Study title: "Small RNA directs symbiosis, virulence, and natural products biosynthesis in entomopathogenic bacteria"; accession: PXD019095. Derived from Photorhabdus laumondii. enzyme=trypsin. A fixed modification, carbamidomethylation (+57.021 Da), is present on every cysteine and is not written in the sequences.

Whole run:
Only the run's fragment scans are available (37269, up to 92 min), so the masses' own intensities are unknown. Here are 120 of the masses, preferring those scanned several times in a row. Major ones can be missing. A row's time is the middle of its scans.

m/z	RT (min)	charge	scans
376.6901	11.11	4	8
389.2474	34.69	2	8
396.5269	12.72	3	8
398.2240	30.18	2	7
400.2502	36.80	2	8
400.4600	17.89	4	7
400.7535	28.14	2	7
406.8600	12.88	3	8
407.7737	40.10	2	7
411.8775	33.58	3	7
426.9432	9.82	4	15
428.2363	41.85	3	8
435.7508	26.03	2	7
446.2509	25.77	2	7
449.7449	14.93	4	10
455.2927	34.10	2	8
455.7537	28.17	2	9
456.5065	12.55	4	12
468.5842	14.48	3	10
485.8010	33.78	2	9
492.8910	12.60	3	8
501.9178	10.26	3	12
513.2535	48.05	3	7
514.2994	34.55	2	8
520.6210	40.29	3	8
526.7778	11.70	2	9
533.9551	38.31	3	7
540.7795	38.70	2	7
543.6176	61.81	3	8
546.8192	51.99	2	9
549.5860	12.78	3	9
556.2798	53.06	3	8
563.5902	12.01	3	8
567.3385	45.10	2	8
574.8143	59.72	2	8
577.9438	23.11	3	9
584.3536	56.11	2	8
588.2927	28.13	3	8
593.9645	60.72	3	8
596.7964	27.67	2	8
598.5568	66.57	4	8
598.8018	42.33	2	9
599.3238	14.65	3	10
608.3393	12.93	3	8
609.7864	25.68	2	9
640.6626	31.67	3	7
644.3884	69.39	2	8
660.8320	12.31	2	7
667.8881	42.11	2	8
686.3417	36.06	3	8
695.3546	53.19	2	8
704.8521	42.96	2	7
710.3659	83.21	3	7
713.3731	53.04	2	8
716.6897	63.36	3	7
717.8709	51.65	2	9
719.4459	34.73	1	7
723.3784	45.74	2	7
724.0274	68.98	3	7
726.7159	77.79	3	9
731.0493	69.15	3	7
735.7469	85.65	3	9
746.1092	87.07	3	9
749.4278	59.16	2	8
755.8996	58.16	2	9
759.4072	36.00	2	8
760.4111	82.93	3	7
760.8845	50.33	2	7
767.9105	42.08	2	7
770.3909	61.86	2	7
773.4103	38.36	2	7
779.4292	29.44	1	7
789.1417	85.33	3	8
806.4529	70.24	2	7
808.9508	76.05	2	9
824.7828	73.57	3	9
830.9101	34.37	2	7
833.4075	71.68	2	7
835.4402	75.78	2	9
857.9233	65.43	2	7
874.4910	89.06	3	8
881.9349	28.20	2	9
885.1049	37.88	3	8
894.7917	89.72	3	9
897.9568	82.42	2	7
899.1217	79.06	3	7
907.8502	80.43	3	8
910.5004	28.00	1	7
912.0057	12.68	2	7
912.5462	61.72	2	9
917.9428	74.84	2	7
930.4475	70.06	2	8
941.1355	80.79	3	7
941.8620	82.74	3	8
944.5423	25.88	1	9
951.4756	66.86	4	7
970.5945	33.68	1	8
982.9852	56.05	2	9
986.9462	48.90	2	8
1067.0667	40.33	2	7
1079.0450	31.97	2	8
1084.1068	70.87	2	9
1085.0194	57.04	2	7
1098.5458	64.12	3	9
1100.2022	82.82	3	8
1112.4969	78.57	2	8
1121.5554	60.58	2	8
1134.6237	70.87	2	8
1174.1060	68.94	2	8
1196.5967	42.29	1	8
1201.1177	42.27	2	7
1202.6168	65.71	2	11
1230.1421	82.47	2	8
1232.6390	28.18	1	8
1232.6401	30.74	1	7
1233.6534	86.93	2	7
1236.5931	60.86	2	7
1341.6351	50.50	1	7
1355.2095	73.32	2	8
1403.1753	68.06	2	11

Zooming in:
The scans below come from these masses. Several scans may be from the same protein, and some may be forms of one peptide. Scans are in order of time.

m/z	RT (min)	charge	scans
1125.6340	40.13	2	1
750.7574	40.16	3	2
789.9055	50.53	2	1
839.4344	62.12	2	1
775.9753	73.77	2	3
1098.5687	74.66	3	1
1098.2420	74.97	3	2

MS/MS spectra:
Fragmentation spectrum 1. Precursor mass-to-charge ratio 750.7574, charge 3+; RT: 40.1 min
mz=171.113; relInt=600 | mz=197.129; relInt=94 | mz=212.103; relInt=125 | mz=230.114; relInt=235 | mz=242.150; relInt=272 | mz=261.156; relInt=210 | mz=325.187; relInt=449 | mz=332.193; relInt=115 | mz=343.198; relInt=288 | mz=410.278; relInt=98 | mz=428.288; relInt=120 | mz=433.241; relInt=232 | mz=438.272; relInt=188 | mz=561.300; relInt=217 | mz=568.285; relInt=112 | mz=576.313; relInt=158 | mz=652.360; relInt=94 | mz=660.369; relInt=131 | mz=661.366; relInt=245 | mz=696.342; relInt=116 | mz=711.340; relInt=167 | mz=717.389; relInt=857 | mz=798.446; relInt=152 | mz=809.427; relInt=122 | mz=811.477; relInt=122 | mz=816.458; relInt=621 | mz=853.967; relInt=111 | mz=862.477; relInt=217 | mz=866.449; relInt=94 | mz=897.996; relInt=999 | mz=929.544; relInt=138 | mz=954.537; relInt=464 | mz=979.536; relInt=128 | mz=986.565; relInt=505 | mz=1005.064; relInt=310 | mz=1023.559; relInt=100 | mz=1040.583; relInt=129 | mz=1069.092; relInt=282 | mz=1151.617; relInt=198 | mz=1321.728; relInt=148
Interpreted peaks: 261.156 [y2 +NK], 332.193 [y3 +A], 433.241 [y4 +T], 561.300 [y5 +Q], 660.369 [y6 +V], 717.389 [y7 +G], 816.458 [y8 +V], 929.544 [y9 +I], 986.565 [y10 +G], 798.446 [y15²⁺], 862.477 [y16²⁺ +Q], 897.996 [y17²⁺ +A], 954.537 [y18²⁺ +I], 1005.064 [y19²⁺ +T], 1040.583 [y20²⁺ +A], 1069.092 [y21²⁺ +G], 171.113 [b2 +LG], 242.150 [b3 +A], 343.198 [b4 +T], 811.477 [b8], 1023.559 [b10 +PD], 1151.617 [b11 +Q], 576.313 [b11²⁺], 1321.728 [b13 +IG], 661.366 [b13²⁺], 853.967 [y16-NH3²⁺], 325.187 [b4-H2O], 438.272 [b5-H2O], 652.360 [b13-H2O²⁺], 212.103 [QT-H2O internal], 230.114 [QT internal]
Peptide matches:
1. LGATIAQRPDQIGIVGVQTANK	99%

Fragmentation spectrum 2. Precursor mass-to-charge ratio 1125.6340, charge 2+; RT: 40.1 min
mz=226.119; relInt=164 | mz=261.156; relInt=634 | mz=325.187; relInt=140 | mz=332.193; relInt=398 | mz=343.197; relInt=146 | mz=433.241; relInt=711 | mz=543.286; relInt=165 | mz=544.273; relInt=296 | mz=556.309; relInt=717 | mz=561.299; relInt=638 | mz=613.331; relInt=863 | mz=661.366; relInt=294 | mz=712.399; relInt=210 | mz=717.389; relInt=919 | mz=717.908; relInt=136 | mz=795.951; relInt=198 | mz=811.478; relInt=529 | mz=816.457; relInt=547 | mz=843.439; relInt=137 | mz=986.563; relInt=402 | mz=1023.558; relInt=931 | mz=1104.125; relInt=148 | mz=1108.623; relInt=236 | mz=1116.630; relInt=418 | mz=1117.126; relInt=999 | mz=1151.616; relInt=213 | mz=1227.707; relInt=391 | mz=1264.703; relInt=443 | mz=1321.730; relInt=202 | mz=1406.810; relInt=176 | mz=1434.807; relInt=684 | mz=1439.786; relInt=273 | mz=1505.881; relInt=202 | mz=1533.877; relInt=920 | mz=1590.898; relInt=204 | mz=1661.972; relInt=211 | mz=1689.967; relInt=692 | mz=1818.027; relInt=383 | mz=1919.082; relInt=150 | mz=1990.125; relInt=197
The same neutral mass as scan 1, at another charge and at about the same time. The peaks in common include that scan's b13²⁺, y2, y3, y4, y5, y7, y8 and y10.
Interpreted peaks: 261.156 [y2 +NK], 332.193 [y3 +A], 433.241 [y4 +T], 561.299 [y5 +Q], 717.389 [y7 +GV], 816.457 [y8 +V], 986.563 [y10 +GI], 1227.707 [y12 +QI], 1439.786 [y14 +PD], 343.197 [b4], 811.478 [b8], 1023.558 [b10 +PD], 1151.616 [b11 +Q], 1264.703 [b12 +I], 1321.730 [b13 +G], 661.366 [b13²⁺], 1434.807 [b14 +I], 717.908 [b14²⁺], 1533.877 [b15 +V], 1590.898 [b16 +G], 795.951 [b16²⁺], 1689.967 [b17 +V], 1818.027 [b18 +Q], 1919.082 [b19 +T], 1990.125 [b20 +A], 543.286 [y5-H2O], 544.273 [y5-NH3], 325.187 [b4-H2O], 1406.810 [a14], 1505.881 [a15], 1661.972 [a17], 1116.630 [precursor-H2O²⁺], 1117.126 [precursor-NH3²⁺]
Peptide matches:
1. LGATIAQRPDQIGIVGVQTANK	99%

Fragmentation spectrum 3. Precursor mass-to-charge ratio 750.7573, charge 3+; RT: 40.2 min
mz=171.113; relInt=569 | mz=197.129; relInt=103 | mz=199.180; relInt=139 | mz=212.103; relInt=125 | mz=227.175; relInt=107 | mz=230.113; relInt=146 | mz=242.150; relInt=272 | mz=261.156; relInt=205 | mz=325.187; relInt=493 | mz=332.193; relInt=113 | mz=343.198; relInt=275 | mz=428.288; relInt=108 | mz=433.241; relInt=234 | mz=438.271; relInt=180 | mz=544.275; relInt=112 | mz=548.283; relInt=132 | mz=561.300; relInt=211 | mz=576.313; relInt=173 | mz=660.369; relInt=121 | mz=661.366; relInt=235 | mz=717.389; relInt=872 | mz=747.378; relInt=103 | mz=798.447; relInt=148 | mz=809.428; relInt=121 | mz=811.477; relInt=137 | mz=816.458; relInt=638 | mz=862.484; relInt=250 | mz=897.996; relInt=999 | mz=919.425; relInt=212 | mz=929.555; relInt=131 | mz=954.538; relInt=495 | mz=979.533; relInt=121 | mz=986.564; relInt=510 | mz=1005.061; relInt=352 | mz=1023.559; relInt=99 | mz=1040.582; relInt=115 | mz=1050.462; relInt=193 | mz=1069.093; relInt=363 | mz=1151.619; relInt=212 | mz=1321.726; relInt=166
The same precursor as scan 1 and at about the same time. Shared peaks include that scan's y10, y15²⁺, y16²⁺, y17²⁺, y18²⁺, y19²⁺, y20²⁺ and y21²⁺.
Interpreted peaks: 261.156 [y2 +NK], 332.193 [y3 +A], 433.241 [y4 +T], 561.300 [y5 +Q], 660.369 [y6 +V], 717.389 [y7 +G], 816.458 [y8 +V], 986.564 [y10 +GI], 798.447 [y15²⁺], 862.484 [y16²⁺ +Q], 897.996 [y17²⁺ +A], 954.538 [y18²⁺ +I], 1005.061 [y19²⁺ +T], 1040.582 [y20²⁺ +A], 1069.093 [y21²⁺ +G], 171.113 [b2 +LG], 242.150 [b3 +A], 343.198 [b4 +T], 811.477 [b8], 1023.559 [b10 +PD], 1151.619 [b11 +Q], 576.313 [b11²⁺], 1321.726 [b13 +IG], 661.366 [b13²⁺], 544.275 [y5-NH3], 325.187 [b4-H2O], 438.271 [b5-H2O], 212.103 [QT-H2O internal], 230.113 [QT internal]
Peptide matches:
1. LGATIAQRPDQIGIVGVQTANK	99%

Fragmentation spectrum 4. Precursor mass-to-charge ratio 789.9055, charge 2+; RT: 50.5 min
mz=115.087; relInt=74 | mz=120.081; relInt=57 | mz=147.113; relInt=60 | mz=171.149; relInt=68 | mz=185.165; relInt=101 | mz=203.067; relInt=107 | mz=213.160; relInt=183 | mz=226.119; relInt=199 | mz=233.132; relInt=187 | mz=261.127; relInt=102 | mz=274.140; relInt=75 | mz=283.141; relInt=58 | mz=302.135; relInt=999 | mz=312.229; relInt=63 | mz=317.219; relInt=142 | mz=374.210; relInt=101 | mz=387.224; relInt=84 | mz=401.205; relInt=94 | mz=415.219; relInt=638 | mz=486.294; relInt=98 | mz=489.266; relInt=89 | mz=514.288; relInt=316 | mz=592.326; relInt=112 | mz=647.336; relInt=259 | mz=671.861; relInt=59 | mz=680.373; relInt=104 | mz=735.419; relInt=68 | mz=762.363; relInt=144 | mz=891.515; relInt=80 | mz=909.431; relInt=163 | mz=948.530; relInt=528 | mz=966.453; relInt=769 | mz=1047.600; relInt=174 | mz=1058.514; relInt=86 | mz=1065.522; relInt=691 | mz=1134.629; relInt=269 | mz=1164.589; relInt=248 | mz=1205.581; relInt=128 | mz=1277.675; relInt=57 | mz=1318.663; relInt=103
Interpreted peaks: 147.113 [y1 +K], 317.219 [y3 +GI], 489.266 [y5 +GD], 647.336 [y7 +GT], 762.363 [y8 +D], 909.431 [y9 +F], 966.453 [y10 +G], 1065.522 [y11 +V], 1164.589 [y12 +V], 1277.675 [y13 +L], 203.067 [b2 +SD], 302.135 [b3 +V], 415.219 [b4 +L], 514.288 [b5 +V], 274.140 [a3], 387.224 [a4], 486.294 [a5], 185.165 [VL-CO internal], 213.160 [VL internal], 312.229 [VLV internal], 120.081 [Imm-F]
Peptide matches:
1. SDVLVVGFDGTGDGIK	99%
Probable co-eluting peptide: YGPQSVGGVVNFVTR [z=2] - 735.419 [y6], 891.515 [y8], 948.530 [y9], 1047.600 [y10], 1058.514 [b11], 1134.629 [y11], 1205.581 [b12]

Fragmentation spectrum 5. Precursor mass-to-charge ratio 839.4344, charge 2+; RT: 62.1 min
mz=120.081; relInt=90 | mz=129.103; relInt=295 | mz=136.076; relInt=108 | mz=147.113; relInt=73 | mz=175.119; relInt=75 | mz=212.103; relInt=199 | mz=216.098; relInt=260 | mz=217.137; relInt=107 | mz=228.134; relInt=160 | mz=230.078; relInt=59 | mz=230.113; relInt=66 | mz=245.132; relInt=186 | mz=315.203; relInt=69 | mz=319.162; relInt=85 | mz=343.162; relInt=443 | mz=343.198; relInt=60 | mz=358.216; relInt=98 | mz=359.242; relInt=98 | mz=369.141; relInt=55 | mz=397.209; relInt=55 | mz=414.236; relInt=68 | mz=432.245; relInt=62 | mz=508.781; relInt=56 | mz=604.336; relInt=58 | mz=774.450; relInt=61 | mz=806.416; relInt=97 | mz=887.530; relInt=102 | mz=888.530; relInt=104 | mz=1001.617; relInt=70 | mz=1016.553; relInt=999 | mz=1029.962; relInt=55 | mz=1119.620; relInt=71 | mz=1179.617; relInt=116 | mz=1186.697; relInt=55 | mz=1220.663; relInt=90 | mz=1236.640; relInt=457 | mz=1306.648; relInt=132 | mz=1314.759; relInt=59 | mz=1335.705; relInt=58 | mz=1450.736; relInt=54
Interpreted peaks: 175.119 [y1 +R], 359.242 [y3 +LA], 806.416 [y7], 1016.553 [y9 +PI], 508.781 [y9²⁺], 1179.617 [y10 +Y], 1236.640 [y11 +G], 1335.705 [y12 +V], 1450.736 [y13 +D], 228.134 [b2 +LN], 343.162 [b3 +D], 230.078 [ND internal], 120.081 [Imm-F], 136.076 [Imm-Y]
Peptide matches:
1. LNDVGYPINFADLAR	99%

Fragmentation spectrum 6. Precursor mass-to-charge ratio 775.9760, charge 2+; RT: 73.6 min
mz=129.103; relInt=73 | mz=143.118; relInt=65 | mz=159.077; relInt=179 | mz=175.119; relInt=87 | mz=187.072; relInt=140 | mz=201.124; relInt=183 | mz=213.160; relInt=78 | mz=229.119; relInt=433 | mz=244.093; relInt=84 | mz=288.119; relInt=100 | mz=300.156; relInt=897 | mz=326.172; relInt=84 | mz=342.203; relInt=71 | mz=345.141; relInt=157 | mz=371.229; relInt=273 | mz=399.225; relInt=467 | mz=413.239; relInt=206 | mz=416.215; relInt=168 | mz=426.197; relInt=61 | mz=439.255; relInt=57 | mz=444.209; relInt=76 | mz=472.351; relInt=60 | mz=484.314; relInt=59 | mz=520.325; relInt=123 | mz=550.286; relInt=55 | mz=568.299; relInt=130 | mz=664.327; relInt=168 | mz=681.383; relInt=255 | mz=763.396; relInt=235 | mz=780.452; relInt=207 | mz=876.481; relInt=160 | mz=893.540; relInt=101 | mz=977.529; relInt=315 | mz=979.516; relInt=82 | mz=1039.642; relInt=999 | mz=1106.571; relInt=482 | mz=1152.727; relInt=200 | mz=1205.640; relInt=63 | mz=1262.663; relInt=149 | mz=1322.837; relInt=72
Interpreted peaks: 472.351 [y4], 1039.642 [y9], 520.325 [y9²⁺], 1152.727 [y10 +I], 1322.837 [y12 +AV], 229.119 [b2 +VE], 300.156 [b3 +A], 399.225 [b4 +V], 129.103 [y1-H2O], 201.124 [a2], 371.229 [a4], 213.160 [VI internal], 326.172 [PVE internal], 342.203 [VEL internal], 413.239 [EAVI internal], 439.255 [IPVE internal], 568.299 [PVELE internal], 681.383 [PVELEL internal]
Peptide matches:
1. VEAVIPVELELVIK	90%
Probable co-eluting peptide: TGEGVETLVNMIMR [z=2] - 159.077 [b2], 175.119 [y1], 288.119 [b3], 345.141 [b4], 444.209 [b5], 550.286 [y4], 664.327 [y5], 763.396 [y6], 876.481 [y7], 977.529 [y8], 1106.571 [y9], 1205.640 [y10], 1262.663 [y11]

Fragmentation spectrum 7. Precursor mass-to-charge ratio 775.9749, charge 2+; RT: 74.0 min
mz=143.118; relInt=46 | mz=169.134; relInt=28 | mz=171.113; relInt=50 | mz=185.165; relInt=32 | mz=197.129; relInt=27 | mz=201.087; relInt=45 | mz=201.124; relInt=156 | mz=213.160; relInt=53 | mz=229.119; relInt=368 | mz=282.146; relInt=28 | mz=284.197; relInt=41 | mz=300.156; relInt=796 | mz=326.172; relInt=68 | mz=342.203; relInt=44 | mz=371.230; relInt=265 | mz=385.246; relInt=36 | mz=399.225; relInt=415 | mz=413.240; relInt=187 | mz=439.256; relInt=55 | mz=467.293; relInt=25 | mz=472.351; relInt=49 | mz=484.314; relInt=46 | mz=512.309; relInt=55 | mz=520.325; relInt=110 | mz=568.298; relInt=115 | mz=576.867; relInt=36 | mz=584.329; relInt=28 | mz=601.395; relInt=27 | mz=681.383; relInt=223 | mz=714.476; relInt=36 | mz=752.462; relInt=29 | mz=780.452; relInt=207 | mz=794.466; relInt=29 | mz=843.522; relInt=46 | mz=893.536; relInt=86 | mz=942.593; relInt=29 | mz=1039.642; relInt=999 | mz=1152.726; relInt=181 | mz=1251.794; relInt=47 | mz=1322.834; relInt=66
The same precursor as scan 6 and at about the same time. Recurring here: that scan's b2, b3, b4, y4, y9, y9²⁺, y10 and y12.
Interpreted peaks: 472.351 [y4], 601.395 [y5 +E], 714.476 [y6 +L], 843.522 [y7 +E], 942.593 [y8 +V], 1039.642 [y9 +P], 520.325 [y9²⁺], 1152.726 [y10 +I], 576.867 [y10²⁺], 1251.794 [y11 +V], 1322.834 [y12 +A], 229.119 [b2 +VE], 300.156 [b3 +A], 399.225 [b4 +V], 512.309 [b5 +I], 282.146 [b3-H2O], 201.124 [a2], 371.230 [a4], 484.314 [a5], 143.118 [AV-CO internal], 169.134 [PV-CO internal], 171.113 [AV internal], 185.165 [VI-CO internal], 197.129 [PV internal], 201.087 [EA internal], 213.160 [VI internal], 284.197 [AVI internal], 326.172 [PVE internal], 342.203 [VEL internal], 413.240 [EAVI internal], 439.256 [IPVE internal], 568.298 [PVELE internal], 681.383 [PVELEL internal]
Peptide matches:
1. VEAVIPVELELVIK	99%

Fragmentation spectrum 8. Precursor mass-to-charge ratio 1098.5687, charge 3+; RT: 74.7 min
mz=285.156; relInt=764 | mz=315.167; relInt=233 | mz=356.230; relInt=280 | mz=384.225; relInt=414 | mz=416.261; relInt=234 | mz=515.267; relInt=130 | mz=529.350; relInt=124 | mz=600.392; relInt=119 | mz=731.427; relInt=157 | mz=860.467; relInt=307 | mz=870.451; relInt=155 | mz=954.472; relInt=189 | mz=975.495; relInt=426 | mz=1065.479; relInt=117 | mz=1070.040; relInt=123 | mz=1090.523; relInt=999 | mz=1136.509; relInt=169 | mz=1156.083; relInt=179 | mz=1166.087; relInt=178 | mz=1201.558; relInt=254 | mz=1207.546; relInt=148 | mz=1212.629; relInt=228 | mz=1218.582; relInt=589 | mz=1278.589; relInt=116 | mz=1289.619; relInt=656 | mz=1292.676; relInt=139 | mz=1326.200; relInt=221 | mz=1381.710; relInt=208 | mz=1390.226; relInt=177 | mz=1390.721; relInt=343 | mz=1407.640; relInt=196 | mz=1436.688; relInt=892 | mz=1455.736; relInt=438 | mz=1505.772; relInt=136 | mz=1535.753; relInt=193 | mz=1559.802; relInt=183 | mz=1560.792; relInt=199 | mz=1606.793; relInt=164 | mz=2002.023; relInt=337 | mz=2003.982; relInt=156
Interpreted peaks: 416.261 [y4], 529.350 [y5 +L], 731.427 [y7 +MA], 860.467 [y8 +E], 975.495 [y9 +D], 1090.523 [y10 +N[Deamidated]], 1218.582 [y11 +Q], 1289.619 [y12 +A], 1436.688 [y13 +F], 1535.753 [y14 +V], 1606.793 [y15 +A], 2002.023 [y19], 1070.040 [y20²⁺ +H], 1156.083 [y22²⁺ +TA], 1212.629 [y23²⁺ +L], 1326.200 [y25²⁺ +NL], 1390.226 [y26²⁺ +Q], 1455.736 [y27²⁺ +M], 285.156 [b3 +GLN], 384.225 [b4 +V], 515.267 [b5 +M], 870.451 [b8 +QNL], 1292.676 [b12], 1201.558 [y11-NH3], 1381.710 [y26-NH3²⁺], 356.230 [a4], 1390.721 [y26²⁺ M+1]
Peptide matches:
1. GLNVMQNLLTAHPAVQAVFAQN[Deamidated]DEMALGALR	99%

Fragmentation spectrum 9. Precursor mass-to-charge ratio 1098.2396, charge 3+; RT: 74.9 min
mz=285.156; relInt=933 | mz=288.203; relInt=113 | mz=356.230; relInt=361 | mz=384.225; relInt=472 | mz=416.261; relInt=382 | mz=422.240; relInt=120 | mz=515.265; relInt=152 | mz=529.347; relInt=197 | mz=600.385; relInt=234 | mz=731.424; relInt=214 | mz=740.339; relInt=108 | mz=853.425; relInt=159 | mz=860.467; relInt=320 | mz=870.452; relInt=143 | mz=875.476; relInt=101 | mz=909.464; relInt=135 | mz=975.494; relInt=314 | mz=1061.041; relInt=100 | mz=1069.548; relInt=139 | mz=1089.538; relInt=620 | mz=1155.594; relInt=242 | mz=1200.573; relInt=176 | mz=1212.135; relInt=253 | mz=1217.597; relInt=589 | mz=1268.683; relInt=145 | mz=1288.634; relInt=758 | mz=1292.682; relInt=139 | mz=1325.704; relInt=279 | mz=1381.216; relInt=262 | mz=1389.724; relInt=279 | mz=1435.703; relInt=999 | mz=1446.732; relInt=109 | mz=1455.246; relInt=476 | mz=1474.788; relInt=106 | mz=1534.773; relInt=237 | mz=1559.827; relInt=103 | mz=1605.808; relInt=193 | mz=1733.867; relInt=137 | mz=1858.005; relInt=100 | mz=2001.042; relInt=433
Relative to scan 8, this peptide measures about 0.99 Da lighter. Shared peaks include that scan's b5, b8, b12, y4, y5, y7, y8 and y9. Shifted by that mass: that scan's y10 to 1089.538, y11 to 1217.597, y12 to 1288.634, y13 to 1435.703, y14 to 1534.773.
Interpreted peaks: 288.203 [y2 +LR], 416.261 [y4 +GA], 529.347 [y5 +L], 600.385 [y6 +A], 731.424 [y7 +M], 860.467 [y8 +E], 975.494 [y9 +D], 1089.538 [y10 +N], 1217.597 [y11 +Q], 1288.634 [y12 +A], 1435.703 [y13 +F], 1534.773 [y14 +V], 1605.808 [y15 +A], 1733.867 [y16 +Q], 2001.042 [y19 +PAV], 1069.548 [y20²⁺ +H], 1212.135 [y23²⁺ +LTA], 1268.683 [y24²⁺ +L], 1325.704 [y25²⁺ +N], 1455.246 [y27²⁺ +MQ], 285.156 [b3 +GLN], 384.225 [b4 +V], 515.265 [b5 +M], 870.452 [b8 +QNL], 1292.682 [b12], 1389.724 [b13 +P], 1559.827 [b15 +AV], 1858.005 [b18 +QAV], 1200.573 [y11-NH3], 1061.041 [y20-NH3²⁺], 1381.216 [y26-NH3²⁺], 1446.732 [y27-NH3²⁺], 740.339 [b7-NH3], 853.425 [b8-NH3], 356.230 [a4]
Peptide matches:
1. GLNVMQNLLTAHPAVQAVFAQNDEMALGALR	99%

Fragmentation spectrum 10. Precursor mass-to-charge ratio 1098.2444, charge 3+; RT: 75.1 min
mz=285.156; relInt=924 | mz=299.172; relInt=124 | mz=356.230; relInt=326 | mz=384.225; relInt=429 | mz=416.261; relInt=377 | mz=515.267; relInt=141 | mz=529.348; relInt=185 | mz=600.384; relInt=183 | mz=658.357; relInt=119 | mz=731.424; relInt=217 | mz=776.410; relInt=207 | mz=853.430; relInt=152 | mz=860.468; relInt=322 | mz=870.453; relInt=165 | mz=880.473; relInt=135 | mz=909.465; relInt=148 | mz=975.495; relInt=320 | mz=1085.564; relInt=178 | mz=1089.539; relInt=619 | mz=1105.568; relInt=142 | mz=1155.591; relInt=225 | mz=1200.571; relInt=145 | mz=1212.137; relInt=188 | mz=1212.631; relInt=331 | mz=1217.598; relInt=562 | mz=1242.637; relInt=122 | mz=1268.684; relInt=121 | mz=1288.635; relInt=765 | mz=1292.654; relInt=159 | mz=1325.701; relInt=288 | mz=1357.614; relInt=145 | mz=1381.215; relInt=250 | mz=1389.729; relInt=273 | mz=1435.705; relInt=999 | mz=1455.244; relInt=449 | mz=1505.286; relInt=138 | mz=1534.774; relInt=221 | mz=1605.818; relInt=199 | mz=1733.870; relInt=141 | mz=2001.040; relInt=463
The same precursor as scan 9 and at about the same time. Recurring here: scan 9's y14, y15, y16, y19, y23²⁺, y24²⁺, y25²⁺ and y27²⁺.
Interpreted peaks: 416.261 [y4], 529.348 [y5 +L], 600.384 [y6 +A], 731.424 [y7 +M], 860.468 [y8 +E], 975.495 [y9 +D], 1089.539 [y10 +N], 1217.598 [y11 +Q], 1288.635 [y12 +A], 1435.705 [y13 +F], 1534.774 [y14 +V], 1605.818 [y15 +A], 1733.870 [y16 +Q], 2001.040 [y19 +PAV], 1212.137 [y23²⁺], 1268.684 [y24²⁺ +L], 1325.701 [y25²⁺ +N], 1455.244 [y27²⁺ +MQ], 285.156 [b3 +GLN], 384.225 [b4 +V], 515.267 [b5 +M], 870.453 [b8 +QNL], 1389.729 [b13], 1200.571 [y11-NH3], 1381.215 [y26-NH3²⁺], 853.430 [b8-NH3], 356.230 [a4], 299.172 [AVQ internal], 1212.631 [y23²⁺ M+1]
Peptide matches:
1. GLNVMQNLLTAHPAVQAVFAQNDEMALGALR	90%

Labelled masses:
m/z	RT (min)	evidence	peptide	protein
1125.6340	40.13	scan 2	LGATIAQRPDQIGIVGVQTANK	rbsB
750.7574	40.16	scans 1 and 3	LGATIAQRPDQIGIVGVQTANK	rbsB
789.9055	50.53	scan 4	SDVLVVGFDGTGDGIK	rbsB
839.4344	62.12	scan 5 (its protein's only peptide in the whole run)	LNDVGYPINFADLAR	Uncharacterized protein (A0A6L9JEW2) (rests on one peptide)
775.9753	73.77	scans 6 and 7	VEAVIPVELELVIK	rbsB
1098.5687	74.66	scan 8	GLNVMQNLLTAHPAVQAVFAQN[Deamidated]DEMALGALR	rbsB
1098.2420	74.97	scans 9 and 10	GLNVMQNLLTAHPAVQAVFAQNDEMALGALR	rbsB

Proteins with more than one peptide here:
- Scans 1, 2, 3, 4, 6, 7, 8, 9 and 10: 4 peptides of Ribose import binding protein RbsB (rbsB, A0A6L9JT43). These scans cover residues 194-224, 232-247, 254-275 and 282-295 of its 296 residues.